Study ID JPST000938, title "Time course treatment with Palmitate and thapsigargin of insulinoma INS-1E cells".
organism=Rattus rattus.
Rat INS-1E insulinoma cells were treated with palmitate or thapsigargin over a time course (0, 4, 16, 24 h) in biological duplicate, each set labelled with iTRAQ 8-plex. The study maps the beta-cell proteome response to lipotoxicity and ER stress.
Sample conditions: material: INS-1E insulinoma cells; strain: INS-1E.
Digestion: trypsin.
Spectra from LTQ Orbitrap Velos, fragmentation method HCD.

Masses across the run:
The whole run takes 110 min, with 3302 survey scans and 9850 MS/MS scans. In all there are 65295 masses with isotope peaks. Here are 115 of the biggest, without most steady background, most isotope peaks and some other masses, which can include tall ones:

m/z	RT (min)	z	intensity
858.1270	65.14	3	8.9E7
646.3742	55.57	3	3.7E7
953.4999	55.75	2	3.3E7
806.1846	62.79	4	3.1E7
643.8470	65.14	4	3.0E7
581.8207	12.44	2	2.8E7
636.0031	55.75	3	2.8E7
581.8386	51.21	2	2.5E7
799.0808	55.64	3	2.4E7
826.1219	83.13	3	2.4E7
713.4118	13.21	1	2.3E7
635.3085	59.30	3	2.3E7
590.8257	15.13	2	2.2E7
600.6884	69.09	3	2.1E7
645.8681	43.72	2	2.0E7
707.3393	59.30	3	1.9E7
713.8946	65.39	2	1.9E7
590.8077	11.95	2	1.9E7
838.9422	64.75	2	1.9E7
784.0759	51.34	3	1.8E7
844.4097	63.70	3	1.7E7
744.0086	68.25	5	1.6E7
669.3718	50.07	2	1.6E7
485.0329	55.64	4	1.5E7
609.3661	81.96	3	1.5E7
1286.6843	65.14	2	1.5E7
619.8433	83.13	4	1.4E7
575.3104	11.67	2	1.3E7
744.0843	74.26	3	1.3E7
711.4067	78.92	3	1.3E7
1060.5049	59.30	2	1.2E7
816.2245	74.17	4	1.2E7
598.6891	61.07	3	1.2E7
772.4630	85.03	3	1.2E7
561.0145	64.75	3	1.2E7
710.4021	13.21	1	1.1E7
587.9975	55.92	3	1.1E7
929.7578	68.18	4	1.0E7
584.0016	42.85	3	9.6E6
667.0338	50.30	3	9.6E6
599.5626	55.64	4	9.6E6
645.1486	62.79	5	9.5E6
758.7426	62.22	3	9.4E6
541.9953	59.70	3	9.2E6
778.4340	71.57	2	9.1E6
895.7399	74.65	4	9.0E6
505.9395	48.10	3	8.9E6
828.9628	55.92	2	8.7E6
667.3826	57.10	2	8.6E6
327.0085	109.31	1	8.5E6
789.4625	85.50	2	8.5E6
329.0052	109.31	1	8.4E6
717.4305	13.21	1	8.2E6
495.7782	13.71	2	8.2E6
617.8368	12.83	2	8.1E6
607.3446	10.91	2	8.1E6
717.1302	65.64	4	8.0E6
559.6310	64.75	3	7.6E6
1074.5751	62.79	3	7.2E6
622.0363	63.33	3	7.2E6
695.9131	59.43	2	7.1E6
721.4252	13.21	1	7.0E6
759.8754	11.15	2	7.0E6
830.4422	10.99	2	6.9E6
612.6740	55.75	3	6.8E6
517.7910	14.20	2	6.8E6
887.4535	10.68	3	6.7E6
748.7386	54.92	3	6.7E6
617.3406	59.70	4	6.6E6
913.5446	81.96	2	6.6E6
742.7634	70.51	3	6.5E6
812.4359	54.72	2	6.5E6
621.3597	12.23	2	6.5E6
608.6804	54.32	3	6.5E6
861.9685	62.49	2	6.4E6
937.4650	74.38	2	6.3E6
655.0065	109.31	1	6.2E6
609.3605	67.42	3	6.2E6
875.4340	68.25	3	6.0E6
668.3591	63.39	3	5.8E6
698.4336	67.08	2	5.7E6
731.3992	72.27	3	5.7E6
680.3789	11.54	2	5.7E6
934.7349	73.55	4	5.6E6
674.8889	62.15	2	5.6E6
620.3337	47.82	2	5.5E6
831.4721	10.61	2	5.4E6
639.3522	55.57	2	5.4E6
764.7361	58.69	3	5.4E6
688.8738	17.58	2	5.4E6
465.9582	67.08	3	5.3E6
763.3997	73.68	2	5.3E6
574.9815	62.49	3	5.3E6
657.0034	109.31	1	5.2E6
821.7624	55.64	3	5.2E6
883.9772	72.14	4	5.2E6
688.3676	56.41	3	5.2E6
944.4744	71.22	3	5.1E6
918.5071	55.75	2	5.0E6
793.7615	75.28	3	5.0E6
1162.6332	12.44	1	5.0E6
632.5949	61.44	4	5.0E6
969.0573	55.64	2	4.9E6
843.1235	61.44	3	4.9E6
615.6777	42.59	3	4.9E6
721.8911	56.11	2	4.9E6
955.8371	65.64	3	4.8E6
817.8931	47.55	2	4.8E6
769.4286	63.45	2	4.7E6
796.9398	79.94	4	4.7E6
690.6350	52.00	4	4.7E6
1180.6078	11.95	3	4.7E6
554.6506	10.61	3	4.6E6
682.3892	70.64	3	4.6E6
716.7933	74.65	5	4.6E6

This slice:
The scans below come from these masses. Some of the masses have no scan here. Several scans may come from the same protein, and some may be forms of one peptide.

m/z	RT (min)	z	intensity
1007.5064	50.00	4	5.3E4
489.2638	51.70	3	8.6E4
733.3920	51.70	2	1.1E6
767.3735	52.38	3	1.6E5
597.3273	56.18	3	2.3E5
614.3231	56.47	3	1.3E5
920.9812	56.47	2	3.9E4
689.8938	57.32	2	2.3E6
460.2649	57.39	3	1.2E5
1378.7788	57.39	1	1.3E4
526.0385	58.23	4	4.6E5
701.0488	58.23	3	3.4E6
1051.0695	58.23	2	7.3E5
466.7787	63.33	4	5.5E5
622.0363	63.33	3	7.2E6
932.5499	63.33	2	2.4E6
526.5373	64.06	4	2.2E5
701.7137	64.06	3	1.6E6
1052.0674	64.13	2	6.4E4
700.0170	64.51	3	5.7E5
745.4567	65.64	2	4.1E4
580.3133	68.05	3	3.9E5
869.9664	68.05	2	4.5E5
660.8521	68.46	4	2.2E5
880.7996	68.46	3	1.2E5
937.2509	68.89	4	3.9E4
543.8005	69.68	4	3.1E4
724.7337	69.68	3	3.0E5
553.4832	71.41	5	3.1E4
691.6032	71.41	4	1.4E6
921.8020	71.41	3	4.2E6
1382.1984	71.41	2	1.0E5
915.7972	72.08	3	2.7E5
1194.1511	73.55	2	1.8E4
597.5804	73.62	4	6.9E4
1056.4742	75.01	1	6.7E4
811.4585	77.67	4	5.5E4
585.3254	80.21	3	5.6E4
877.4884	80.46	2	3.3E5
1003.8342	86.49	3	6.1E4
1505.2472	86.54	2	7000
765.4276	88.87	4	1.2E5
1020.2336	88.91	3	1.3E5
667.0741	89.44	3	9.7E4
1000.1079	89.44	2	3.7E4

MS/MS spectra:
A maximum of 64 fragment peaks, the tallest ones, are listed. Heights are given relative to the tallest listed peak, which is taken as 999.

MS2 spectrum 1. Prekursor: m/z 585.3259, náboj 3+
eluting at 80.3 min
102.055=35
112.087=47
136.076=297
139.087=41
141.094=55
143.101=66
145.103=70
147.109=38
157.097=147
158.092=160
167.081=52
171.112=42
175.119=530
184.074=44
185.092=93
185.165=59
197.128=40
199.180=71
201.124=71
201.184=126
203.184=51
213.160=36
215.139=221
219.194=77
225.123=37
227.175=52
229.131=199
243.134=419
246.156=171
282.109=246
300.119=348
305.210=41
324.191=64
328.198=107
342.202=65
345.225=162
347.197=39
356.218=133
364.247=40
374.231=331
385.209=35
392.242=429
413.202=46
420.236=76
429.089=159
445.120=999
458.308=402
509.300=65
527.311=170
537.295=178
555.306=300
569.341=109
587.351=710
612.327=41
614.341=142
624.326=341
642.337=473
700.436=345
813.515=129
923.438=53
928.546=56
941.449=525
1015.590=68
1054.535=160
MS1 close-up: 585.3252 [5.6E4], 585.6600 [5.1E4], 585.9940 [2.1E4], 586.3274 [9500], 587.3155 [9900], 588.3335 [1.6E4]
Candidate peptides: {"[+304.2054]-SYSPSDLIELVAR": "confident, 99%"}
Protein: Elongator complex protein 3 (Elp3, D4ACM1, Rattus norvegicus)
Annotation: 102.055 [E immonium], 112.087 [R-NH3 immonium], 136.076 [Y immonium], 157.097 [internal SP-CO], 158.092 [y_1-NH3], 167.081 [internal SP-H2O], 171.112 [internal VA], 175.119 [y_1], 185.092 [internal SP], 185.165 [internal LV-CO], 199.180 [internal LI-CO], 213.160 [internal LV], 215.139 [internal IE-CO], 225.123 [internal IE-H2O], 227.175 [internal LI], 229.131 [y_2-NH3], 243.134 [internal IE], 246.156 [y_2], 282.109 [internal PSD-H2O], 300.119 [internal PSD], 305.210 [whole tag], 328.198 [y_3-NH3], 342.202 [internal DLI], 345.225 [y_3], 356.218 [internal LIE], 364.247 [a_1], 392.242 [b_1], 413.202 [internal PSDL], 458.308 [y_4], 527.311 [a_2], 537.295 [b_2-H2O], 555.306 [b_2], 569.341 [y_5-H2O], 587.351 [y_5], 614.341 [a_3], 624.326 [b_3-H2O], 642.337 [b_3], 700.436 [y_6], 813.515 [y_7], 923.438 [b_6-H2O], 928.546 [y_8], 941.449 [b_6], 1054.535 [b_7]

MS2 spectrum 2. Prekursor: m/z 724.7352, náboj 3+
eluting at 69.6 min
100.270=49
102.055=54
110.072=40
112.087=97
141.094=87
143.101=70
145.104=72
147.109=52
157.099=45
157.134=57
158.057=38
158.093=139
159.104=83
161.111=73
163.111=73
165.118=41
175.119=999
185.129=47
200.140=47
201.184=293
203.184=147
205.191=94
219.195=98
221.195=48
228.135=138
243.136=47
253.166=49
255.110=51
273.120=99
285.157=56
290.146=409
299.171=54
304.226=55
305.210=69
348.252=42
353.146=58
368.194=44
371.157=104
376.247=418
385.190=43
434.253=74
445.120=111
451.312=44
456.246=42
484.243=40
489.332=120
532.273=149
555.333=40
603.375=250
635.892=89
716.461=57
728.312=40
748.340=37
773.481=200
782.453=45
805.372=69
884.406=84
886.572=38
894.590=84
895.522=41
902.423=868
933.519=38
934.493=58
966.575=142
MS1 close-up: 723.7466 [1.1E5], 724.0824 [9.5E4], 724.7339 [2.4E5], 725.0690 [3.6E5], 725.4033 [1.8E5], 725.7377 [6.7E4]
Candidate peptides: {"[+304.2054]-ALNLGILRDPGSEIEDR": "confident, 99%"}
Protein: Vacuolar protein sorting 13 homolog B (Vps13b, A0A8I5Y7Q0, Rattus norvegicus)
Annotation: 102.055 [E immonium], 112.087 [R-NH3 immonium], 158.093 [y_1-NH3], 175.119 [y_1], 200.140 [internal LN-CO], 228.135 [internal LN], 243.136 [internal EI], 273.120 [y_2-NH3], 285.157 [internal NLG], 290.146 [y_2], 305.210 [whole tag], 348.252 [a_1], 371.157 [internal PGSE], 376.247 [b_1], 484.243 [internal PGSEI], 489.332 [b_2], 532.273 [y_4], 603.375 [b_3], 635.892 [b_9++], 716.461 [b_4], 748.340 [y_6], 773.481 [b_5], 805.372 [y_7], 884.406 [y_8-H2O], 886.572 [b_6], 902.423 [y_8], 933.519 [b_15-NH3++]

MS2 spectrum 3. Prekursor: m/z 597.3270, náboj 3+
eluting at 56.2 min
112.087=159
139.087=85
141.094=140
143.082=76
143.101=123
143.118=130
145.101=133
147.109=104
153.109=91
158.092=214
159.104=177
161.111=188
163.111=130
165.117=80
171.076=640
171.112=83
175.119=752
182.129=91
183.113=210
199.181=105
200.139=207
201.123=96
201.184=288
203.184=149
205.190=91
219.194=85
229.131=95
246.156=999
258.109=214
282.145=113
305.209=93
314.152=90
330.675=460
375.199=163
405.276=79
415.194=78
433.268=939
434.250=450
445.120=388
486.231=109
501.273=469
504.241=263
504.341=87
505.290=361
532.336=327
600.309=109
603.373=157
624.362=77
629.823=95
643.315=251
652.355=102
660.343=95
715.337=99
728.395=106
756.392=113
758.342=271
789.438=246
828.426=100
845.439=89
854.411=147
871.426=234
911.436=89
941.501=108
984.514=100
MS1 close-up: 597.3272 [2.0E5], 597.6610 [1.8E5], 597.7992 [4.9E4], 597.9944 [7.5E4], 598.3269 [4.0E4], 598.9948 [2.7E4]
Candidate peptides: {"[+304.2054]-QVAADLLDREEAR": "confident, 99%"}
Protein: Protein FRA10AC1 homolog (Fra10ac1, Q5FVF1, Rattus norvegicus)
Annotation: 112.087 [R-NH3 immonium], 143.082 [internal AA], 143.118 [internal VA-CO], 158.092 [y_1-NH3], 171.112 [internal VA], 175.119 [y_1], 229.131 [y_2-NH3], 246.156 [y_2], 258.109 [internal AAD], 305.209 [whole tag], 330.675 [y_5++], 375.199 [y_3], 405.276 [a_1], 415.194 [internal REE], 433.268 [b_1], 486.231 [y_4-H2O], 501.273 [y_8++], 504.241 [y_4], 504.341 [a_2], 532.336 [b_2], 603.373 [b_3], 629.823 [y_11++], 643.315 [y_5-NH3], 660.343 [y_5], 758.342 [y_6-NH3], 789.438 [b_5], 871.426 [y_7-NH3], 984.514 [y_8-NH3]

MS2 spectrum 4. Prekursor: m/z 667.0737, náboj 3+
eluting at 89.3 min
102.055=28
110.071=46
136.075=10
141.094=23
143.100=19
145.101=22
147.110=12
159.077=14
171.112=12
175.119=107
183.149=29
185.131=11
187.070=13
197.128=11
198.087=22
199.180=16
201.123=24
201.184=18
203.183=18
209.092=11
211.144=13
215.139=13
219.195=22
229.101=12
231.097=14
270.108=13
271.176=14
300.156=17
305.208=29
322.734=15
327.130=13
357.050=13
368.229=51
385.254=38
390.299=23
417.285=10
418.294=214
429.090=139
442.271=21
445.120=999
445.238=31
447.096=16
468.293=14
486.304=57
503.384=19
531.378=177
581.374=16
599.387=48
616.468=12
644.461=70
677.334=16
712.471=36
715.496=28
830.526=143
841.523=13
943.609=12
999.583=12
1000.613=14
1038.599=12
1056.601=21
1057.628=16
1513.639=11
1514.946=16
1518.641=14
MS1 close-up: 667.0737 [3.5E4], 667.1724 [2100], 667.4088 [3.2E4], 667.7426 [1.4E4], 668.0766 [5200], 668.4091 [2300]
Candidate peptides: {"[+304.2054]-LLLADLGGTELLTPLR": "confident, 99%"}
Protein: von Willebrand factor A domain-containing protein 5A (Vwa5al1, D4A1U8, Rattus norvegicus)
Annotation: 102.055 [E immonium], 175.119 [y_1], 271.176 [y_2-NH3], 300.156 [internal LAD], 305.208 [whole tag], 368.229 [y_3-NH3], 385.254 [y_3], 390.299 [a_1], 418.294 [b_1], 468.293 [y_4-H2O], 486.304 [y_4], 503.384 [a_2], 531.378 [b_2], 581.374 [y_5-H2O], 599.387 [y_5], 616.468 [a_3], 644.461 [b_3], 712.471 [y_6], 715.496 [b_4], 830.526 [b_5], 841.523 [y_7], 943.609 [b_6], 999.583 [y_9], 1000.613 [b_7], 1038.599 [y_10-H2O], 1056.601 [y_10]

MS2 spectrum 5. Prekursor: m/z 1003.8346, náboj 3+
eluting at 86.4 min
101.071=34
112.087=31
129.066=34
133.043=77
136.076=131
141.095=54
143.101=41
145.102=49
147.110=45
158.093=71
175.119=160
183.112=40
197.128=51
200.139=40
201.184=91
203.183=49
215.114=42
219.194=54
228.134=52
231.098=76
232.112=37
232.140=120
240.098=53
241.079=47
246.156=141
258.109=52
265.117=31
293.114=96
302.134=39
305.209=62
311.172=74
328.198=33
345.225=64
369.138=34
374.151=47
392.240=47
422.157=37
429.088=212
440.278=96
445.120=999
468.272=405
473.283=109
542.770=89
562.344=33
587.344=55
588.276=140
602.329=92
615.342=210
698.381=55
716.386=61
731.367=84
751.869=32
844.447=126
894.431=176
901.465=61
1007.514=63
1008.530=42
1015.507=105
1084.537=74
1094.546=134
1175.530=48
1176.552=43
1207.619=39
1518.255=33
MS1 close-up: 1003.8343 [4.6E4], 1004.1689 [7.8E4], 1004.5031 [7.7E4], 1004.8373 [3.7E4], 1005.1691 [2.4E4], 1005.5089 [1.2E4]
Candidate peptides: {"[+304.2054]-YFTQGNC[+57.0215]VNLTEALSLYEEQLGR": "confident, 99%"}
Protein: Spermine synthase (Sms, Q3MIE9, Rattus norvegicus)
Annotation: 101.071 [Q immonium], 112.087 [R-NH3 immonium], 133.043 [C(cam) immonium], 136.076 [Y immonium], 158.093 [y_1-NH3], 175.119 [y_1], 200.139 [internal NL-CO], 215.114 [y_2-NH3], 228.134 [internal NL], 231.098 [internal TE], 232.140 [y_2], 240.098 [internal EQ-H2O], 258.109 [internal EQ], 265.117 [internal YE-CO], 293.114 [internal YE], 302.134 [internal TEA], 305.209 [whole tag], 328.198 [y_3-NH3], 345.225 [y_3], 374.151 [internal NC[+57.0215]V], 422.157 [internal YEE], 440.278 [a_1], 468.272 [b_1], 473.283 [y_4], 587.344 [a_2], 602.329 [y_5], 615.342 [b_2], 698.381 [b_3-H2O], 716.386 [b_3], 731.367 [y_6], 844.447 [b_4], 894.431 [y_7], 901.465 [b_5], 1007.514 [y_8], 1008.530 [y_8 isotope], 1015.507 [b_6], 1094.546 [y_9], 1175.530 [b_7], 1176.552 [b_7 isotope], 1207.619 [y_10]

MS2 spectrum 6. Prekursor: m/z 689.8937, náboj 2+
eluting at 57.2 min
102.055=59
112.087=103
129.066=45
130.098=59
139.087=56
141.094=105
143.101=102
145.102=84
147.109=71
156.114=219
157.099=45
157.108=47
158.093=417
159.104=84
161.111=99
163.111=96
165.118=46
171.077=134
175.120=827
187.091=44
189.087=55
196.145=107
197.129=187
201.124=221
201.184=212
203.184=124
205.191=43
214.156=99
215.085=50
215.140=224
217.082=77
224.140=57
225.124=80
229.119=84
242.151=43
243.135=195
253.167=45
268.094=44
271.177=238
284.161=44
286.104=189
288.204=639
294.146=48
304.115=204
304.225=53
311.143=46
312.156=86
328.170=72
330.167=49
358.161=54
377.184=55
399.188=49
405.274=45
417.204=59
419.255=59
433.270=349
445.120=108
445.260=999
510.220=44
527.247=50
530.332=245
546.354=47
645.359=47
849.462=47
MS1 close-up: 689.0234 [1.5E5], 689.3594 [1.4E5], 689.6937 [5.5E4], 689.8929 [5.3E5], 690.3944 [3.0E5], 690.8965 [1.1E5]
Candidate peptides: {"[+304.2054]-QLSTDLELR": "confident, 99%"}
Protein: Early endosome antigen 1 (Eea1, A0A8I6AIN6, Rattus norvegicus)
Annotation: 102.055 [E immonium], 112.087 [R-NH3 immonium], 157.108 [y_1-H2O], 158.093 [y_1-NH3], 175.120 [y_1], 271.177 [y_2-NH3], 286.104 [internal STD-H2O], 288.204 [y_2], 304.115 [internal STD], 312.156 [internal TDL-H2O], 330.167 [internal TDL], 358.161 [internal DLE], 405.274 [a_1], 417.204 [internal LSTD], 433.270 [b_1], 530.332 [y_4], 546.354 [b_2], 645.359 [y_5], 849.462 [b_5]

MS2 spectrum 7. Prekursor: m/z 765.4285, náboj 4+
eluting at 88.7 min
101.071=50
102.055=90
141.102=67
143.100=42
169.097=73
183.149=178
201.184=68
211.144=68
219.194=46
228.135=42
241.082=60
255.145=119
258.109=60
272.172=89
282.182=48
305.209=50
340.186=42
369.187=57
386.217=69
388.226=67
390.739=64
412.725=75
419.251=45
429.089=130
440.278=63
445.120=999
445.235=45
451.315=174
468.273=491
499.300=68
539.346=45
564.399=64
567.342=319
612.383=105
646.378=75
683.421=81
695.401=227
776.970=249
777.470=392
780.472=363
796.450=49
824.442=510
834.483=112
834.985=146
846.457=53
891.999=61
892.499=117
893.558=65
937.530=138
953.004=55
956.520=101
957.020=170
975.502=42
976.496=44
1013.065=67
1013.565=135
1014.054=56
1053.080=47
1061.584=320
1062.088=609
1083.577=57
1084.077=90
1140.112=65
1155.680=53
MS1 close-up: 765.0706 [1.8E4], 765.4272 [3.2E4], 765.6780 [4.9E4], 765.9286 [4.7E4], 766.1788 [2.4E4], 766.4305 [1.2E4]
Candidate peptides: {"[+304.2054]-YVQELPLEDDGALRYVLPAILNPR": "confident, 99%"}
Protein: von Willebrand factor A domain-containing protein 5A (Vwa5al1, D4A1U8, Rattus norvegicus)
Annotation: 101.071 [Q immonium], 102.055 [E immonium], 141.102 [internal PA-CO], 169.097 [internal PA], 183.149 [internal LP-CO], 211.144 [internal LP], 228.135 [internal VQ], 255.145 [y_2-NH3], 258.109 [internal QE], 272.172 [y_2], 282.182 [internal LPA], 305.209 [whole tag], 340.186 [internal ELP], 369.187 [y_3-NH3], 386.217 [y_3], 390.739 [y_7++], 440.278 [a_1], 468.273 [b_1], 499.300 [y_4], 539.346 [a_2], 567.342 [b_2], 612.383 [y_5], 683.421 [y_6], 695.401 [b_3], 776.970 [y_14++], 777.470 [y_14++ isotope], 780.472 [y_7], 796.450 [a_4], 824.442 [b_4], 834.483 [y_15++], 834.985 [y_15++ isotope], 891.999 [y_16++], 892.499 [y_16++ isotope], 893.558 [y_8], 937.530 [b_5], 956.520 [y_17++], 957.020 [y_17++ isotope], 1013.065 [y_18++], 1013.565 [y_18++ isotope], 1014.054 [y_18++ 2nd isotope], 1053.080 [y_19-NH3++], 1061.584 [y_19++], 1062.088 [y_19++ isotope], 1083.577 [b_16++], 1084.077 [b_16++ isotope], 1140.112 [b_17++], 1155.680 [y_10]

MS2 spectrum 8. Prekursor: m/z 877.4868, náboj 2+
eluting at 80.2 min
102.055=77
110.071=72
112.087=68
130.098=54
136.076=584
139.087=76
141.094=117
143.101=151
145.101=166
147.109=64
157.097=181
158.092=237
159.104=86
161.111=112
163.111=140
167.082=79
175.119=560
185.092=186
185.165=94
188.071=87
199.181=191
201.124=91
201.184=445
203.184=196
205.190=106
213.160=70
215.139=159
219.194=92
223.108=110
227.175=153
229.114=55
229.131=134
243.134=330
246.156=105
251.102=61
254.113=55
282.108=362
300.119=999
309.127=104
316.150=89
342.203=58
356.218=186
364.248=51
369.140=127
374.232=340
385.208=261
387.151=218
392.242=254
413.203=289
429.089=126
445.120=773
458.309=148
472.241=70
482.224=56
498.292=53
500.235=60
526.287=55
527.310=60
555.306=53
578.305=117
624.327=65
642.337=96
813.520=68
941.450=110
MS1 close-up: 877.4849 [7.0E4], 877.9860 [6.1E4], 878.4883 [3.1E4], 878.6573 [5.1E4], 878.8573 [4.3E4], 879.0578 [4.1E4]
The same neutral mass as scan 1, at another charge and at about the same time. The peaks in common include that scan's b_1, b_2, b_3, b_6, y_1, y_2, y_4 and y_7.
Candidate peptides: {"[+304.2054]-SYSPSDLIELVAR": "confident, 99%"}
Protein: Elongator complex protein 3 (Elp3, D4ACM1, Rattus norvegicus)
Annotation: 102.055 [E immonium], 112.087 [R-NH3 immonium], 136.076 [Y immonium], 158.092 [y_1-NH3], 175.119 [y_1], 229.131 [y_2-NH3], 246.156 [y_2], 282.108 [internal PSD-H2O], 300.119 [internal PSD], 316.150 [internal SDL], 342.203 [y_6-NH3++], 356.218 [internal LIE], 364.248 [a_1], 387.151 [internal SPSD], 392.242 [b_1], 413.203 [internal PSDL], 458.309 [y_4], 526.287 [internal PSDLI], 527.310 [a_2], 555.306 [b_2], 624.327 [b_3-H2O], 642.337 [b_3], 813.520 [y_7], 941.450 [b_6]

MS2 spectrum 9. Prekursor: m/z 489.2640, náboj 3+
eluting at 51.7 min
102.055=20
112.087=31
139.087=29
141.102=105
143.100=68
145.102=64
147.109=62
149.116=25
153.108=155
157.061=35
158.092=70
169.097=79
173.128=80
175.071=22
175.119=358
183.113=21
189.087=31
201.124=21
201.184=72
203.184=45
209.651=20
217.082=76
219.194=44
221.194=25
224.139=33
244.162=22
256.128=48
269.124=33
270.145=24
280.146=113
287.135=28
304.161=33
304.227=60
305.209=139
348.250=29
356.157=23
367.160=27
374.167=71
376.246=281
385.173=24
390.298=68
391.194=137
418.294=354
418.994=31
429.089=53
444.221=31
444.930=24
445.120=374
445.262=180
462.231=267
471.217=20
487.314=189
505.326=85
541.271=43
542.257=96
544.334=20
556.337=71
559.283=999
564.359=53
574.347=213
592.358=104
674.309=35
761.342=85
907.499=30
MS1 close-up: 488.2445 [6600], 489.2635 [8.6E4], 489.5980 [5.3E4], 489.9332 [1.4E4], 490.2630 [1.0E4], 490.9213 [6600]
Candidate peptides: {"[+304.2054]-LSSLSDPASER": "confident, 99%"}
Protein: Sorbin and SH3 domain containing 1 (Sorbs1, A0A8I6AFH7, Rattus norvegicus)
Annotation: 102.055 [E immonium], 112.087 [R-NH3 immonium], 141.102 [internal PA-CO], 157.061 [internal SS-H2O], 158.092 [y_1-NH3], 169.097 [internal PA], 173.128 [internal SL-CO], 175.071 [internal SS], 175.119 [y_1], 183.113 [internal SL-H2O], 189.087 [internal SE-CO], 201.124 [internal SL], 217.082 [internal SE], 256.128 [internal PAS], 280.146 [y_5++], 287.135 [y_2-NH3], 304.161 [y_2], 305.209 [whole tag], 374.167 [y_3-NH3], 385.173 [internal PASE], 390.298 [a_1], 391.194 [y_3], 418.294 [b_1], 444.221 [y_4-H2O], 462.231 [y_4], 487.314 [b_2-H2O], 505.326 [b_2], 541.271 [y_5-H2O], 542.257 [y_5-NH3], 559.283 [y_5], 564.359 [a_3], 574.347 [b_3-H2O], 592.358 [b_3], 674.309 [y_6], 761.342 [y_7], 907.499 [b_6]

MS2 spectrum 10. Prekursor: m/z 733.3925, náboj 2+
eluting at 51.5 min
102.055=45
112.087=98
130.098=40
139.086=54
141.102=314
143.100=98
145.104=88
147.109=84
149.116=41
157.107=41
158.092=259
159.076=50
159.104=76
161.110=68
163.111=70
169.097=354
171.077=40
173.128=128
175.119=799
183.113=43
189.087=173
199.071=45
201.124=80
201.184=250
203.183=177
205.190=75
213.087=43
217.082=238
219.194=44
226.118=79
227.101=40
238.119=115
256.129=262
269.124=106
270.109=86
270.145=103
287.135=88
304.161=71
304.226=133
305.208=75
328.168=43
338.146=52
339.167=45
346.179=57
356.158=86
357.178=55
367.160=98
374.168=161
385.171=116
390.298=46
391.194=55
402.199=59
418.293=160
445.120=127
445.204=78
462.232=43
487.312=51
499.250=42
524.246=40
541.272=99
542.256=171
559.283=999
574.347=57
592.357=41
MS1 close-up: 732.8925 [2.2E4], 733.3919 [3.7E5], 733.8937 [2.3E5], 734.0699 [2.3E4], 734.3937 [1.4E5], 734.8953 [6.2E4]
The same neutral mass as scan 9, in a different charge state and at about the same time. Recurring here: that scan's b_1, b_3, y_1, y_2, y_3, y_4 and y_5.
Candidate peptides: {"[+304.2054]-LSSLSDPASER": "confident, 99%"}
Protein: Sorbin and SH3 domain containing 1 (Sorbs1, A0A8I6AFH7, Rattus norvegicus)
Annotation: 102.055 [E immonium], 112.087 [R-NH3 immonium], 141.102 [internal PA-CO], 157.107 [y_1-H2O], 158.092 [y_1-NH3], 159.076 [internal AS], 169.097 [internal PA], 173.128 [internal SL-CO], 175.119 [y_1], 183.113 [internal SL-H2O], 189.087 [internal SE-CO], 199.071 [internal SE-H2O], 201.124 [internal SL], 213.087 [internal DP], 217.082 [internal SE], 238.119 [internal PAS-H2O], 256.129 [internal PAS], 287.135 [y_2-NH3], 304.161 [y_2], 305.208 [whole tag], 374.168 [y_3-NH3], 385.171 [internal PASE], 390.298 [a_1], 391.194 [y_3], 418.293 [b_1], 445.204 [y_4-NH3], 462.232 [y_4], 487.312 [b_2-H2O], 541.272 [y_5-H2O], 542.256 [y_5-NH3], 559.283 [y_5], 574.347 [b_3-H2O], 592.357 [b_3]

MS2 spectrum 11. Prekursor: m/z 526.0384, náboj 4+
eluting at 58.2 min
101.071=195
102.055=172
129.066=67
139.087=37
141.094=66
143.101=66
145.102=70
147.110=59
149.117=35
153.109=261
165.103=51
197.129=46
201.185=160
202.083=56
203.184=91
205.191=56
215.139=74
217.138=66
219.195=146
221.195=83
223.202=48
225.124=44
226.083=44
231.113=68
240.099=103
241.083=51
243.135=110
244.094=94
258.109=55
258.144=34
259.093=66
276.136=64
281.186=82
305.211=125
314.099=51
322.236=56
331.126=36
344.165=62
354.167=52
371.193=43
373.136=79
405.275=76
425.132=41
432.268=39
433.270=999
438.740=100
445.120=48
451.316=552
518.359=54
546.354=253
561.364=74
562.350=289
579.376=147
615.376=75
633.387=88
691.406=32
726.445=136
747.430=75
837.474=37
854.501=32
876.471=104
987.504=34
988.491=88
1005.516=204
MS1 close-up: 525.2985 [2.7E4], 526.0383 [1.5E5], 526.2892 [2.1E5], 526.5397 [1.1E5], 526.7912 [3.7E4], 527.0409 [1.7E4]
Candidate peptides: {"[+304.2054]-QLSNEELEQFQK[+304.2054]": "confident, 99%"}
Protein: Isoleucine--tRNA ligase, cytoplasmic (Iars1, F1LS86, Rattus norvegicus)
Annotation: 101.071 [Q immonium], 102.055 [E immonium], 202.083 [internal SN], 215.139 [internal EL-CO], 225.124 [internal EL-H2O], 226.083 [internal NE-H2O], 240.099 [internal EQ-H2O], 241.083 [internal EE-H2O], 243.135 [internal EL], 244.094 [internal NE], 258.109 [internal EQ], 259.093 [internal EE], 276.136 [internal QF], 305.211 [whole tag], 331.126 [internal SNE], 371.193 [internal LEQ], 373.136 [internal NEE], 405.275 [a_1], 433.270 [b_1], 451.316 [y_1], 518.359 [a_2], 546.354 [b_2], 561.364 [y_2-H2O], 562.350 [y_2-NH3], 579.376 [y_2], 615.376 [b_3-H2O], 633.387 [b_3], 726.445 [y_3], 747.430 [b_4], 837.474 [y_4-NH3], 854.501 [y_4], 876.471 [b_5], 987.504 [b_6-H2O], 988.491 [b_6-NH3], 1005.516 [b_6]

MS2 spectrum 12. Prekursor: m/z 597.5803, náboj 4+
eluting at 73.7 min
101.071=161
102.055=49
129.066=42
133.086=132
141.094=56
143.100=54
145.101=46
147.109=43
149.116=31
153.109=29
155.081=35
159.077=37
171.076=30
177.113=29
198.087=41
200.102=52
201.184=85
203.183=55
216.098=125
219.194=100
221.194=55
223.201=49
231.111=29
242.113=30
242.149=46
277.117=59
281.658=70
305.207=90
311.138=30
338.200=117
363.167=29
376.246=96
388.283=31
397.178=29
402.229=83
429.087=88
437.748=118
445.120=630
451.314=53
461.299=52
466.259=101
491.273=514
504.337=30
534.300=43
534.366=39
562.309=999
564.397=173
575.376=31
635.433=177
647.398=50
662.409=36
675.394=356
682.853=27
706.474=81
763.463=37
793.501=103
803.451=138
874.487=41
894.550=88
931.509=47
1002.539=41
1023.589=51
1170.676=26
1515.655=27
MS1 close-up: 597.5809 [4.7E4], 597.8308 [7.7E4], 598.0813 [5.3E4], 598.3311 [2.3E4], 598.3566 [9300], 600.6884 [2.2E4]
Candidate peptides: {"[+304.2054]-ADALQAGASQFETSAAK[+304.2054]L": "confident, 99%"}
Protein: Vesicle-associated membrane protein 3 (Vamp3, P63025, Rattus norvegicus) (or a close relative)
Annotation: 101.071 [Q immonium], 102.055 [E immonium], 129.066 [internal AG], 159.077 [internal AS], 198.087 [internal SQ-H2O], 200.102 [internal QA], 216.098 [internal SQ], 242.149 [internal LQ], 277.117 [internal FE], 305.207 [whole tag], 363.167 [internal SQF], 376.246 [b_1], 491.273 [b_2], 504.337 [internal AK[+304.2054]], 562.309 [b_3], 564.397 [y_2], 575.376 [internal AAK[+304.2054]], 635.433 [y_3], 647.398 [a_4], 662.409 [internal SAAK[+304.2054]], 675.394 [b_4], 706.474 [y_4], 793.501 [y_5], 803.451 [b_5], 874.487 [b_6], 894.550 [y_6], 931.509 [b_7], 1002.539 [b_8], 1023.589 [y_7]

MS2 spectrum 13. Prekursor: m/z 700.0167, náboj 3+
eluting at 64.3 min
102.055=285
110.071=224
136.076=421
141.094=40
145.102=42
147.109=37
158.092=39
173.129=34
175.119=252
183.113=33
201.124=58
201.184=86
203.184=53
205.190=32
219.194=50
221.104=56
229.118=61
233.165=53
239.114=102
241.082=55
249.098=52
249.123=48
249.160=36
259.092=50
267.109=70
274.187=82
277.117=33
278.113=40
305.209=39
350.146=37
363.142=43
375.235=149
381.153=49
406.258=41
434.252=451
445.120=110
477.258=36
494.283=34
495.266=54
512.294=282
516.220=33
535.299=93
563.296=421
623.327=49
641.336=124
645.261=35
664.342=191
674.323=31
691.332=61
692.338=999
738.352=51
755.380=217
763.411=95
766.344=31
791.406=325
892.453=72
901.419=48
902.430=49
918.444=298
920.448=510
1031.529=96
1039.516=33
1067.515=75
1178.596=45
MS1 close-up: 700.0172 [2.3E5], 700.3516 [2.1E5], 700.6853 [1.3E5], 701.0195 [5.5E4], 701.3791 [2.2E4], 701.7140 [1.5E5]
Candidate peptides: {"[+304.2054]-EEEVEFLYNEHTVR": "confident, 99%"}
Protein: Isoleucine--tRNA ligase, cytoplasmic (Iars1, F1LS86, Rattus norvegicus)
Annotation: 102.055 [E immonium], 110.071 [H immonium], 136.076 [Y immonium], 158.092 [y_1-NH3], 173.129 [internal TV-CO], 175.119 [y_1], 183.113 [internal TV-H2O], 201.124 [internal TV], 221.104 [internal HT-H2O], 229.118 [internal EV], 239.114 [internal HT], 241.082 [internal EE-H2O], 249.098 [internal EH-H2O], 249.123 [internal EF-CO], 259.092 [internal EE], 267.109 [internal EH], 274.187 [y_2], 277.117 [internal EF], 278.113 [internal YN], 305.209 [whole tag], 363.142 [internal NEH-H2O], 375.235 [y_3], 381.153 [internal NEH], 406.258 [a_1], 434.252 [b_1], 494.283 [y_4-H2O], 495.266 [y_4-NH3], 512.294 [y_4], 535.299 [a_2], 563.296 [b_2], 623.327 [y_5-H2O], 641.336 [y_5], 664.342 [a_3], 692.338 [b_3], 738.352 [y_6-NH3], 755.380 [y_6], 763.411 [a_4], 791.406 [b_4], 892.453 [a_5], 901.419 [y_7-NH3], 902.430 [y_7-NH3 isotope], 918.444 [y_7], 920.448 [b_5], 1031.529 [y_8], 1039.516 [a_6], 1067.515 [b_6], 1178.596 [y_9]

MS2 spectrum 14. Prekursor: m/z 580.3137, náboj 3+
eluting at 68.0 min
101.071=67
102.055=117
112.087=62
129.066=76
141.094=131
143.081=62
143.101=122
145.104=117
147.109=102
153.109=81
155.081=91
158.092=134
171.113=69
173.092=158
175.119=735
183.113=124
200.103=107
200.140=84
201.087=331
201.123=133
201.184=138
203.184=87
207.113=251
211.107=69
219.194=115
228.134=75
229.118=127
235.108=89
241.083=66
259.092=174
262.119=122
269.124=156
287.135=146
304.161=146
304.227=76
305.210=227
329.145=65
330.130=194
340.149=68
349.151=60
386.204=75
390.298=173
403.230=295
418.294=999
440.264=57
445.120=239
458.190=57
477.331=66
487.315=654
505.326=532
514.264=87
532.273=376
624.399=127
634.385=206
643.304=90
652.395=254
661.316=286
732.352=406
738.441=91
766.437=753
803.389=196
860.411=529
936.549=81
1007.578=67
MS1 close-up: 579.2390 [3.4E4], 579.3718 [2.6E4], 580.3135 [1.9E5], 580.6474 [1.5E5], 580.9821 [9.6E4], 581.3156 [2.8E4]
Candidate peptides: {"[+304.2054]-ISFNLGAAEEVER": "confident, 99%"}
Protein: Phosphatase and actin regulator 1 (Phactr1, P62024, Rattus norvegicus)
Annotation: 101.071 [internal GA-CO], 102.055 [E immonium], 112.087 [R-NH3 immonium], 129.066 [internal GA], 143.081 [internal AA], 158.092 [y_1-NH3], 171.113 [internal LG], 173.092 [internal AE-CO], 175.119 [y_1], 200.103 [internal GAA], 200.140 [internal NL-CO], 201.087 [internal AE], 201.123 [internal EV-CO], 207.113 [internal SF-CO], 211.107 [internal EV-H2O], 228.134 [internal NL], 229.118 [internal EV], 235.108 [internal SF], 241.083 [internal EE-H2O], 259.092 [internal EE], 262.119 [internal FN], 287.135 [y_2-NH3], 304.161 [y_2], 305.210 [whole tag], 329.145 [internal GAAE], 330.130 [internal AEE], 349.151 [internal SFN], 386.204 [y_3-NH3], 390.298 [a_1], 403.230 [y_3], 418.294 [b_1], 477.331 [a_2], 487.315 [b_2-H2O], 505.326 [b_2], 514.264 [y_4-H2O], 532.273 [y_4], 624.399 [a_3], 634.385 [b_3-H2O], 643.304 [y_5-H2O], 652.395 [b_3], 661.316 [y_5], 732.352 [y_6], 738.441 [a_4], 766.437 [b_4], 803.389 [y_7], 860.411 [y_8], 936.549 [b_6], 1007.578 [b_7]

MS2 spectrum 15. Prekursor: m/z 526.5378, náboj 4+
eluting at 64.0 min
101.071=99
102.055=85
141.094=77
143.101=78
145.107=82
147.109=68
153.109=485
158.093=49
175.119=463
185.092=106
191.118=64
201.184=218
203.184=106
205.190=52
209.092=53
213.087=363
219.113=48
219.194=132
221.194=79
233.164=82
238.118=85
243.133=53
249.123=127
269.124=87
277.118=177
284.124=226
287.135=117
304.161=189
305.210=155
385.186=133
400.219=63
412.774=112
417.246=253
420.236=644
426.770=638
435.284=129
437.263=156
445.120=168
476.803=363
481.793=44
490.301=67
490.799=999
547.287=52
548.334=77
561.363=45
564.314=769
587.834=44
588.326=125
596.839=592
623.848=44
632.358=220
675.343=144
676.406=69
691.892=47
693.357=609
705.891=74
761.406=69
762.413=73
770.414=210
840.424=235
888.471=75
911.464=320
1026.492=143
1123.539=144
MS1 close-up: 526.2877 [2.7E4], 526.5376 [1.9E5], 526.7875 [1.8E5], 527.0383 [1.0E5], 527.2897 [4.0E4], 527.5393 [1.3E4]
Candidate peptides: {"[+304.2054]-DK[+304.2054]QPDAFEFLER": "confident, 99%"}
Protein: CCAAT/enhancer-binding protein zeta (Cebpz, D3ZNU1, Rattus norvegicus)
Annotation: 101.071 [Q immonium], 102.055 [E immonium], 158.093 [y_1-NH3], 175.119 [y_1], 185.092 [internal PD-CO], 191.118 [internal AF-CO], 213.087 [internal PD], 219.113 [internal AF], 243.133 [internal LE], 249.123 [internal FE-CO], 277.118 [internal FE], 284.124 [internal PDA], 287.135 [y_2-NH3], 304.161 [y_2], 305.210 [whole tag], 400.219 [y_3-NH3], 417.246 [y_3], 420.236 [b_1], 426.770 [b_2++], 481.793 [b_3-H2O++], 490.799 [b_3++], 547.287 [y_4-NH3], 561.363 [internal K[+304.2054]Q], 564.314 [y_4], 587.834 [b_5-H2O++], 588.326 [b_5-NH3++], 596.839 [b_5++], 623.848 [b_6-NH3++], 632.358 [b_6++], 675.343 [y_5-H2O], 693.357 [y_5], 705.891 [b_7++], 761.406 [b_8-H2O++], 770.414 [b_8++], 840.424 [y_6], 911.464 [y_7], 1026.492 [y_8], 1123.539 [y_9]

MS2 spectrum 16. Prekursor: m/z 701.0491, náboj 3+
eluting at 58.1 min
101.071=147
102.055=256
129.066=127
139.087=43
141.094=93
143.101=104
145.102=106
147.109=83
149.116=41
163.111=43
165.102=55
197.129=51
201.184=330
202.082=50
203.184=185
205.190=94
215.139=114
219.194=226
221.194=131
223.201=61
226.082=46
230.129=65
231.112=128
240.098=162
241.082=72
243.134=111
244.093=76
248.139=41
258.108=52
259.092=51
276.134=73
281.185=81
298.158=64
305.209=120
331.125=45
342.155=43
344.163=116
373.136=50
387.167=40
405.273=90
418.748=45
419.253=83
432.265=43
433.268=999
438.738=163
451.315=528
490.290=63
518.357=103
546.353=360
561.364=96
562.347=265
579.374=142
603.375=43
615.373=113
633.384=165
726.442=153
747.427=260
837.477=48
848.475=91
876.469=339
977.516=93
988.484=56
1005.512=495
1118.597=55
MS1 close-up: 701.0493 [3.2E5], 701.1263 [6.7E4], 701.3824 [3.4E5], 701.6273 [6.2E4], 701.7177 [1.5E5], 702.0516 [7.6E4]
The same neutral mass as scan 11, at another charge and at about the same time. Recurring here: that scan's b_2, b_3, b_4, b_5, b_6, y_1, y_2 and y_3.
Candidate peptides: {"[+304.2054]-QLSNEELEQFQK[+304.2054]": "confident, 99%"}
Protein: Isoleucine--tRNA ligase, cytoplasmic (Iars1, F1LS86, Rattus norvegicus)
Annotation: 101.071 [Q immonium], 102.055 [E immonium], 202.082 [internal SN], 215.139 [internal EL-CO], 226.082 [internal NE-H2O], 240.098 [internal EQ-H2O], 241.082 [internal EE-H2O], 243.134 [internal EL], 244.093 [internal NE], 248.139 [internal QF-CO], 258.108 [internal EQ], 259.092 [internal EE], 276.134 [internal QF], 305.209 [whole tag], 331.125 [internal SNE], 373.136 [internal NEE], 405.273 [a_1], 433.268 [b_1], 451.315 [y_1], 518.357 [a_2], 546.353 [b_2], 561.364 [y_2-H2O], 562.347 [y_2-NH3], 579.374 [y_2], 615.373 [b_3-H2O], 633.384 [b_3], 726.442 [y_3], 747.427 [b_4], 837.477 [y_4-NH3], 848.475 [a_5], 876.469 [b_5], 977.516 [a_6], 988.484 [b_6-NH3], 1005.512 [b_6], 1118.597 [b_7]

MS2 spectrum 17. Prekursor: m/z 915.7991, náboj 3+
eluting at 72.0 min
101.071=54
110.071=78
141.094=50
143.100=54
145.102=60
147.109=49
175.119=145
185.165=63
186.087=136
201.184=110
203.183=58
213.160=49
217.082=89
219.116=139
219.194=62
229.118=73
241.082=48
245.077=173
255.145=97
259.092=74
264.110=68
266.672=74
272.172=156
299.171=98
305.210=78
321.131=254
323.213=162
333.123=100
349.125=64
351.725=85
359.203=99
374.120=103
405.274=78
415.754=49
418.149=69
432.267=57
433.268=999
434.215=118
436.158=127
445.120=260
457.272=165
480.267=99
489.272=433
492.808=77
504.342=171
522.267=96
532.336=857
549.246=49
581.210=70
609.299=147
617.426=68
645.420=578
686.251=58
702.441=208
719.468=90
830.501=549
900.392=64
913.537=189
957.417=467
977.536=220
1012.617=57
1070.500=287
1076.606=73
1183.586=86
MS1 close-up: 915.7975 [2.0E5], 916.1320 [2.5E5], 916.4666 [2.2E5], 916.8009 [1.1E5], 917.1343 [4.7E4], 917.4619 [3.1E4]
Candidate peptides: {"[+304.2054]-QVLGQM[+15.9949]VIDEELLGD[-18.0106]GHSYSPR": "probable, 85%"}
Protein: Proteasome subunit beta type-4 (Psmb4, G3V8U9, Rattus norvegicus)
Annotation: 101.071 [Q immonium], 110.071 [H immonium], 175.119 [y_1], 185.165 [internal VL-CO], 186.087 [internal GQ], 213.160 [internal VL], 217.082 [internal DE-CO], 229.118 [internal ID], 241.082 [internal EE-H2O], 245.077 [internal DE], 255.145 [y_2-NH3], 259.092 [internal EE], 272.172 [y_2], 299.171 [internal LGQ], 305.210 [whole tag], 333.123 [internal GQM[+15.9949]], 349.125 [internal GD[-18.0106]GH], 359.203 [y_3], 374.120 [internal DEE], 405.274 [a_1], 433.268 [b_1], 504.342 [a_2], 522.267 [y_4], 532.336 [b_2], 609.299 [y_5], 617.426 [a_3], 645.420 [b_3], 702.441 [b_4], 830.501 [b_5], 900.392 [y_8], 913.537 [b_6-CH4SO], 957.417 [y_9], 977.536 [b_6], 1012.617 [b_7-CH4SO], 1070.500 [y_10], 1076.606 [b_7], 1183.586 [y_11]

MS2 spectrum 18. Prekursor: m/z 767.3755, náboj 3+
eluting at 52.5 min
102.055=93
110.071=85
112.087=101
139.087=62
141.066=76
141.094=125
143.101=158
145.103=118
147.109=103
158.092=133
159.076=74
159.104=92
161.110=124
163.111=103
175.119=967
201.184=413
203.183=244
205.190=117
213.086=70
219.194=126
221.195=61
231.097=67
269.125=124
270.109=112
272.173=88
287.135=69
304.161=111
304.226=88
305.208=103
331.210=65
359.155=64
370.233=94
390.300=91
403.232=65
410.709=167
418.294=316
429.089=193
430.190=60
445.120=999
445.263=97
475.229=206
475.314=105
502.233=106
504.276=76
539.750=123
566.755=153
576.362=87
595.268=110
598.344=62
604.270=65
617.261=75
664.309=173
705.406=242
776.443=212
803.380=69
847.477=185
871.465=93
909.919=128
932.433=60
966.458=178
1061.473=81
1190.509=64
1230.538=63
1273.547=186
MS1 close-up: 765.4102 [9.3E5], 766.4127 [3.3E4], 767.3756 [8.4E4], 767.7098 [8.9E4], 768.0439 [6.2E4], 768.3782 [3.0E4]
Candidate peptides: {"[+304.2054]-LGTEAAVM[+15.9949]EEERC[+57.0215]TVER": "confident, 99%"}
Protein: JmjC domain-containing protein 8 (Jmjd8, Q6AY40, Rattus norvegicus)
Annotation: 102.055 [E immonium], 112.087 [R-NH3 immonium], 141.066 [internal GT-H2O], 158.092 [y_1-NH3], 159.076 [internal GT], 175.119 [y_1], 213.086 [internal TE-H2O], 231.097 [internal TE], 287.135 [y_2-NH3], 304.161 [y_2], 305.208 [whole tag], 359.155 [internal GTEA], 390.300 [a_1], 403.232 [y_3], 410.709 [y_6++], 418.294 [b_1], 475.229 [y_7++], 475.314 [b_2], 504.276 [y_4], 539.750 [y_8++], 576.362 [b_3], 595.268 [y_9-H2O++], 604.270 [y_9++], 664.309 [y_5], 705.406 [b_4], 776.443 [b_5], 803.380 [y_6-NH3], 847.477 [b_6], 932.433 [y_7-NH3], 1061.473 [y_8-NH3], 1190.509 [y_9-NH3]

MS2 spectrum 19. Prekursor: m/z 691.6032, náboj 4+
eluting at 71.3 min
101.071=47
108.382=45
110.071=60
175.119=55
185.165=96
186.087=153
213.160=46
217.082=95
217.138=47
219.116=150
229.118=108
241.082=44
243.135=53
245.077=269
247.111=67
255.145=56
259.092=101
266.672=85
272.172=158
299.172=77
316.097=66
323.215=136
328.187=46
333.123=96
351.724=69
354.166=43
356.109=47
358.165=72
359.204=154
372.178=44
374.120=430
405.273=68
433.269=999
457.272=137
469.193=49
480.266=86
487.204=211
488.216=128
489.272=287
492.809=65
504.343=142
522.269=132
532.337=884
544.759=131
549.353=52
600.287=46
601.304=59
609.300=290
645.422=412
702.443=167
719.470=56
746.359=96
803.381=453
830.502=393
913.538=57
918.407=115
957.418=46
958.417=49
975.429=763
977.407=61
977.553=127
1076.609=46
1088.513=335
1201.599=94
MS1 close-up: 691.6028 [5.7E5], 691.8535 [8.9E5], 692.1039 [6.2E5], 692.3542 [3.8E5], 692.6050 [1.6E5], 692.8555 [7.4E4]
Against scan 17, the neutral mass is about 18.01 Da heavier. The peaks in common include that scan's b_4, b_5, b_7, y_1, y_2, y_3, y_4 and y_5. Moved by the same mass: that scan's y_8 to 918.407, y_9 to 975.429, y_10 to 1088.513, y_11 to 1201.599.
Candidate peptides: {"[+304.2054]-QVLGQM[+15.9949]VIDEELLGDGHSYSPR": "confident, 99%"}
Protein: Proteasome subunit beta type-4 (Psmb4, G3V8U9, Rattus norvegicus)
Annotation: 101.071 [Q immonium], 110.071 [H immonium], 175.119 [y_1], 185.165 [internal VL-CO], 186.087 [internal GQ], 213.160 [internal VL], 217.082 [internal DE-CO], 219.116 [internal M[+15.9949]V-CO], 229.118 [internal ID], 241.082 [internal EE-H2O], 243.135 [internal EL], 245.077 [internal DE], 247.111 [internal M[+15.9949]V], 255.145 [y_2-NH3], 259.092 [internal EE], 272.172 [y_2], 299.172 [internal LGQ], 328.187 [internal VID], 333.123 [internal GQM[+15.9949]], 354.166 [internal EEL-H2O], 356.109 [internal DEE-H2O], 358.165 [internal IDE], 359.204 [y_3], 372.178 [internal EEL], 374.120 [internal DEE], 405.273 [a_1], 433.269 [b_1], 487.204 [internal IDEE], 488.216 [y_9++], 504.343 [a_2], 522.269 [y_4], 532.337 [b_2], 544.759 [y_10++], 601.304 [y_11++], 609.300 [y_5], 645.422 [b_3], 702.443 [b_4], 746.359 [y_6], 803.381 [y_7], 830.502 [b_5], 913.538 [b_6-CH4SO], 918.407 [y_8], 957.418 [y_9-H2O], 958.417 [y_9-H2O isotope], 975.429 [y_9], 1076.609 [b_7], 1088.513 [y_10], 1201.599 [y_11]

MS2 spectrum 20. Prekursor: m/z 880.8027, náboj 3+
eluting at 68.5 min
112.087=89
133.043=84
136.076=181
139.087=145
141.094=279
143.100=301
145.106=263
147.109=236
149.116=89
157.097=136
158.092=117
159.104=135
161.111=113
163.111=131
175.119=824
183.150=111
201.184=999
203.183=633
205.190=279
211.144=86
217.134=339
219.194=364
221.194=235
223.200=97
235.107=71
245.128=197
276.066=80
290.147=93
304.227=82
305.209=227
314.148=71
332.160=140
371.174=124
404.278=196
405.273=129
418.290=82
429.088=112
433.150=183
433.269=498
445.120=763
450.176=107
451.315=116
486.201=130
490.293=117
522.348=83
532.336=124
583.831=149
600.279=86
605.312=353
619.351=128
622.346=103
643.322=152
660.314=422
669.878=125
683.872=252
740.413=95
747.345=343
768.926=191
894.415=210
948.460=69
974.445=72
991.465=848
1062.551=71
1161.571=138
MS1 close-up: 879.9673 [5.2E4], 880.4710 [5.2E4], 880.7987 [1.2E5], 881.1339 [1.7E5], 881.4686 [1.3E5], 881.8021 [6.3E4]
Candidate peptides: {"[+304.2054]-QGDK[+304.2054]EAELGLPFSPLC[+57.0215]DR": "confident, 99%"}
Protein: Dual specificity calcium/calmodulin-dependent 3',5'-cyclic nucleotide phosphodiesterase 1B (Pde1b, Q01066, Rattus norvegicus)
Annotation: 112.087 [R-NH3 immonium], 133.043 [C(cam) immonium], 158.092 [y_1-NH3], 175.119 [y_1], 290.147 [y_2], 305.209 [whole tag], 314.148 [internal PFS-H2O], 332.160 [internal PFS], 371.174 [internal PLC[+57.0215]], 405.273 [a_1], 433.150 [y_3-NH3], 433.269 [b_1], 450.176 [y_3], 486.201 [internal PLC[+57.0215]D], 490.293 [b_2], 583.831 [b_5++], 605.312 [b_3], 619.351 [b_6++], 660.314 [y_5], 683.872 [b_7++], 740.413 [b_8++], 747.345 [y_6], 768.926 [b_9++], 894.415 [y_7], 974.445 [y_8-NH3], 991.465 [y_8], 1161.571 [y_10]

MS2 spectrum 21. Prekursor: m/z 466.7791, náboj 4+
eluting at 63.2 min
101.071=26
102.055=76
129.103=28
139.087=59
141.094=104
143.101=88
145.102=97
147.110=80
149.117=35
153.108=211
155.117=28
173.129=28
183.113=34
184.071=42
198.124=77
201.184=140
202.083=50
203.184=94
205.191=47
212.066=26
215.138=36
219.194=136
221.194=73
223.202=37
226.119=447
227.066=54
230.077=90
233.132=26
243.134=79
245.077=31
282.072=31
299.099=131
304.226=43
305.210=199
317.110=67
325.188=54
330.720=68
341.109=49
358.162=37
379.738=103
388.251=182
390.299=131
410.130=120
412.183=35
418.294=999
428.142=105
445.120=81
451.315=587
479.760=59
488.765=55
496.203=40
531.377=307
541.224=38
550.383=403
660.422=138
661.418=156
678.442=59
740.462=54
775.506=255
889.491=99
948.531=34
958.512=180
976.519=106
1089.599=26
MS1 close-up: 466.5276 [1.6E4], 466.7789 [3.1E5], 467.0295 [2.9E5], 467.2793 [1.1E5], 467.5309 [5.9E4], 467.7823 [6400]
Candidate peptides: {"[+304.2054]-ILEDNSIPQVK[+304.2054]": "confident, 99%"}
Protein: Pyruvate dehydrogenase E1 component subunit beta, mitochondrial (Pdhb, P49432, Rattus norvegicus)
Annotation: 101.071 [Q immonium], 102.055 [E immonium], 184.071 [internal NS-H2O], 198.124 [internal PQ-CO], 202.083 [internal NS], 215.138 [internal LE-CO], 226.119 [internal PQ], 227.066 [internal ED-H2O], 230.077 [internal DN], 243.134 [internal LE], 245.077 [internal ED], 299.099 [internal DNS-H2O], 305.210 [whole tag], 317.110 [internal DNS], 325.188 [internal PQV], 358.162 [internal LED], 379.738 [y_4-NH3++], 388.251 [y_4++], 390.299 [a_1], 418.294 [b_1], 451.315 [y_1], 531.377 [b_2], 550.383 [y_2], 660.422 [b_3], 661.418 [y_3-NH3], 678.442 [y_3], 889.491 [b_5], 948.531 [a_6], 958.512 [b_6-H2O], 976.519 [b_6], 1089.599 [b_7]

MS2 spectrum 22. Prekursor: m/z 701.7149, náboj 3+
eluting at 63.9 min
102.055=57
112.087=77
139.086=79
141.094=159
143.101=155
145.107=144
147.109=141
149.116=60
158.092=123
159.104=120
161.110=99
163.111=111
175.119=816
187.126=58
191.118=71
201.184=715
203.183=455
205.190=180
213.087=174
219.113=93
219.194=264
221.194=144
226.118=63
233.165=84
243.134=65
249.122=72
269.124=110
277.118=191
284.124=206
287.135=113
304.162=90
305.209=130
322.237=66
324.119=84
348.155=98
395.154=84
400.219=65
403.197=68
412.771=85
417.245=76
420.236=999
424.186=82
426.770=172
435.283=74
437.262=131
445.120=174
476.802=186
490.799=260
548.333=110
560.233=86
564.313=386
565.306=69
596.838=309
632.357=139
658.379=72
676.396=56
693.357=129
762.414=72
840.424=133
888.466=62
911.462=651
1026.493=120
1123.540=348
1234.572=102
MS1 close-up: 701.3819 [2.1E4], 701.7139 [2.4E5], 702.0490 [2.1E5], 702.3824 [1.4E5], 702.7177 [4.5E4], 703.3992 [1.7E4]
The same neutral mass as scan 15, in a different charge state and at about the same time. The peaks in common include scan 15's y_2, y_3, y_4, y_5, y_6, y_7, y_8 and y_9.
Candidate peptides: {"[+304.2054]-DK[+304.2054]QPDAFEFLER": "confident, 99%"}
Protein: CCAAT/enhancer-binding protein zeta (Cebpz, D3ZNU1, Rattus norvegicus)
Annotation: 102.055 [E immonium], 112.087 [R-NH3 immonium], 158.092 [y_1-NH3], 175.119 [y_1], 191.118 [internal AF-CO], 213.087 [internal PD], 219.113 [internal AF], 226.118 [internal QP], 243.134 [internal LE], 249.122 [internal FE-CO], 277.118 [internal FE], 284.124 [internal PDA], 287.135 [y_2-NH3], 304.162 [y_2], 305.209 [whole tag], 348.155 [internal AFE], 400.219 [y_3-NH3], 417.245 [y_3], 420.236 [b_1], 424.186 [internal FEF], 426.770 [b_2++], 490.799 [b_3++], 560.233 [internal PDAFE], 564.313 [y_4], 596.838 [b_5++], 632.357 [b_6++], 693.357 [y_5], 840.424 [y_6], 911.462 [y_7], 1026.493 [y_8], 1123.540 [y_9], 1234.572 [y_10-NH3]

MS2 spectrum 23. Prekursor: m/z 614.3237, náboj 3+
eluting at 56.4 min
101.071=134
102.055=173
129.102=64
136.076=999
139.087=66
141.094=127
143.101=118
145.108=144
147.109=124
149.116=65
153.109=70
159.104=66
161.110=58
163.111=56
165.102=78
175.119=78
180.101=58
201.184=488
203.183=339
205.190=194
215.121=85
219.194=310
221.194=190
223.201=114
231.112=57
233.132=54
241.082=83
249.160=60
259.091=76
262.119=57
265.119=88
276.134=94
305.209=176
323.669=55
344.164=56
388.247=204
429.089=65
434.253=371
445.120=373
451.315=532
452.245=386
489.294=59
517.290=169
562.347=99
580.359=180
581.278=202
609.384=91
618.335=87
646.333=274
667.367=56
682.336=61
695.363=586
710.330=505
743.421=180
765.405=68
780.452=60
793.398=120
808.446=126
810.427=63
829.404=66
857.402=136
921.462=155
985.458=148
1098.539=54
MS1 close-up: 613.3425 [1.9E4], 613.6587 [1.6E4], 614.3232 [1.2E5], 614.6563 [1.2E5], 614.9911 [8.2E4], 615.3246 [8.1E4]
Candidate peptides: {"[+304.2054]-M[+15.9949]EEFQIYEK[+304.2054]": "confident, 99%"}
Protein: Guanine nucleotide exchange factor DBS (Mcf2l, Q63406, Rattus norvegicus)
Annotation: 101.071 [Q immonium], 102.055 [E immonium], 136.076 [Y immonium], 305.209 [whole tag], 451.315 [y_1], 452.245 [b_1], 517.290 [b_2-CH4SO], 562.347 [y_2-H2O], 580.359 [y_2], 646.333 [b_3-CH4SO], 682.336 [a_3], 695.363 [y_8++], 710.330 [b_3], 743.421 [y_3], 793.398 [b_4-CH4SO], 829.404 [a_4], 857.402 [b_4], 921.462 [b_5-CH4SO], 985.458 [b_5], 1098.539 [b_6]

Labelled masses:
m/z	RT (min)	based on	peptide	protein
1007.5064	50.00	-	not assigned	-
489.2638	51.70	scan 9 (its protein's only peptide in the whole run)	[+304.2054]-LSSLSDPASER	Sorbs1 (rests on one peptide)
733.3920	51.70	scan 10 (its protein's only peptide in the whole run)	[+304.2054]-LSSLSDPASER	Sorbs1 (rests on one peptide)
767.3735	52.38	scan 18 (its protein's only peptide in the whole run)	[+304.2054]-LGTEAAVM[+15.9949]EEERC[+57.0215]TVER	Jmjd8 (rests on one peptide)
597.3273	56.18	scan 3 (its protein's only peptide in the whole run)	[+304.2054]-QVAADLLDREEAR	Fra10ac1 (rests on one peptide)
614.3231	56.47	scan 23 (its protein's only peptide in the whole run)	[+304.2054]-M[+15.9949]EEFQIYEK[+304.2054]	Mcf2l (rests on one peptide)
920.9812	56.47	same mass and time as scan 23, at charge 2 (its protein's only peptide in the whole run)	[+304.2054]-M[+15.9949]EEFQIYEK[+304.2054]	Mcf2l (rests on one peptide)
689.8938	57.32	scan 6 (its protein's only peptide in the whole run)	[+304.2054]-QLSTDLELR	Eea1 (rests on one peptide)
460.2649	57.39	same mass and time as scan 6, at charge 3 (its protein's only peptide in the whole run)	[+304.2054]-QLSTDLELR	Eea1 (rests on one peptide)
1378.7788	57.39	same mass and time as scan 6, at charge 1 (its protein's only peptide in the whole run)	[+304.2054]-QLSTDLELR	Eea1 (rests on one peptide)
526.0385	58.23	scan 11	[+304.2054]-QLSNEELEQFQK[+304.2054]	Iars1
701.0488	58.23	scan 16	[+304.2054]-QLSNEELEQFQK[+304.2054]	Iars1
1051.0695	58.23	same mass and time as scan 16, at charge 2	[+304.2054]-QLSNEELEQFQK[+304.2054]	Iars1
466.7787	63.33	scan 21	[+304.2054]-ILEDNSIPQVK[+304.2054]	Pdhb
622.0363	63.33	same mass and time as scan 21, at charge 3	[+304.2054]-ILEDNSIPQVK[+304.2054]	Pdhb
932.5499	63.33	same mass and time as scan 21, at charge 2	[+304.2054]-ILEDNSIPQVK[+304.2054]	Pdhb
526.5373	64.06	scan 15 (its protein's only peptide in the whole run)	[+304.2054]-DK[+304.2054]QPDAFEFLER	Cebpz (rests on one peptide)
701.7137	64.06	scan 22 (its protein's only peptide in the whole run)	[+304.2054]-DK[+304.2054]QPDAFEFLER	Cebpz (rests on one peptide)
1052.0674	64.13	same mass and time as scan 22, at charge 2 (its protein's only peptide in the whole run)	[+304.2054]-DK[+304.2054]QPDAFEFLER	Cebpz (rests on one peptide)
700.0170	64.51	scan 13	[+304.2054]-EEEVEFLYNEHTVR	Iars1
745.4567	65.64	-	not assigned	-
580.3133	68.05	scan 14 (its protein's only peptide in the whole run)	[+304.2054]-ISFNLGAAEEVER	Phactr1 (rests on one peptide)
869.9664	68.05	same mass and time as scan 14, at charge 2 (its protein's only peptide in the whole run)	[+304.2054]-ISFNLGAAEEVER	Phactr1 (rests on one peptide)
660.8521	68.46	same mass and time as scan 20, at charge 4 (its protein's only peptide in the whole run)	[+304.2054]-QGDK[+304.2054]EAELGLPFSPLC[+57.0215]DR	Pde1b (rests on one peptide)
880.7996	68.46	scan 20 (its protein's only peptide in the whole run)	[+304.2054]-QGDK[+304.2054]EAELGLPFSPLC[+57.0215]DR	Pde1b (rests on one peptide)
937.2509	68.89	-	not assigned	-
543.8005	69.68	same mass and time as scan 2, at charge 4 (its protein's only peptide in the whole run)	[+304.2054]-ALNLGILRDPGSEIEDR	Vps13b (rests on one peptide)
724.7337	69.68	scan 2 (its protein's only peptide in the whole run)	[+304.2054]-ALNLGILRDPGSEIEDR	Vps13b (rests on one peptide)
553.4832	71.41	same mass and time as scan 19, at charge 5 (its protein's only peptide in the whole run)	[+304.2054]-QVLGQM[+15.9949]VIDEELLGDGHSYSPR	Psmb4 (rests on one peptide)
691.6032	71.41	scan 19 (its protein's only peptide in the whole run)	[+304.2054]-QVLGQM[+15.9949]VIDEELLGDGHSYSPR	Psmb4 (rests on one peptide)
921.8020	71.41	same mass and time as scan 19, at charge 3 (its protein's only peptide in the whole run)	[+304.2054]-QVLGQM[+15.9949]VIDEELLGDGHSYSPR	Psmb4 (rests on one peptide)
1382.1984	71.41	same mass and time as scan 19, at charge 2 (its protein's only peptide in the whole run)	[+304.2054]-QVLGQM[+15.9949]VIDEELLGDGHSYSPR	Psmb4 (rests on one peptide)
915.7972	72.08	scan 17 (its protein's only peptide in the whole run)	[+304.2054]-QVLGQM[+15.9949]VIDEELLGD[-18.0106]GHSYSPR	Psmb4 (rests on one peptide)
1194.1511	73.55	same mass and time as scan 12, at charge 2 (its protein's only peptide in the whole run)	[+304.2054]-ADALQAGASQFETSAAK[+304.2054]L	Vamp3 (or a close relative) (rests on one peptide)
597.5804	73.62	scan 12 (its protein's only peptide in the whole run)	[+304.2054]-ADALQAGASQFETSAAK[+304.2054]L	Vamp3 (or a close relative) (rests on one peptide)
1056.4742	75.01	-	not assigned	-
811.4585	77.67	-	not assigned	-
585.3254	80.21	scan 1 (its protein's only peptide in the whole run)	[+304.2054]-SYSPSDLIELVAR	Elp3 (rests on one peptide)
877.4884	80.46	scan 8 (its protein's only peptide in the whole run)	[+304.2054]-SYSPSDLIELVAR	Elp3 (rests on one peptide)
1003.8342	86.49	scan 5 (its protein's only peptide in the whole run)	[+304.2054]-YFTQGNC[+57.0215]VNLTEALSLYEEQLGR	Sms (rests on one peptide)
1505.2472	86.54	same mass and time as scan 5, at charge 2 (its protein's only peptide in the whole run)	[+304.2054]-YFTQGNC[+57.0215]VNLTEALSLYEEQLGR	Sms (rests on one peptide)
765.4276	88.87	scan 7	[+304.2054]-YVQELPLEDDGALRYVLPAILNPR	Vwa5al1
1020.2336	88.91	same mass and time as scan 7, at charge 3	[+304.2054]-YVQELPLEDDGALRYVLPAILNPR	Vwa5al1
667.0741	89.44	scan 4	[+304.2054]-LLLADLGGTELLTPLR	Vwa5al1
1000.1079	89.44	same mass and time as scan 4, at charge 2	[+304.2054]-LLLADLGGTELLTPLR	Vwa5al1

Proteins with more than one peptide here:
- Scans 4 and 7: 2 peptides of von Willebrand factor A domain-containing protein 5A (Vwa5al1, D4A1U8, Rattus norvegicus). These scans cover residues 246-269 and 476-491 of its 915 residues.
- Scans 11, 13 and 16: 2 peptides of Isoleucine--tRNA ligase, cytoplasmic (Iars1, F1LS86, Rattus norvegicus). These scans cover residues 673-686 and 918-929 of its 1262 residues.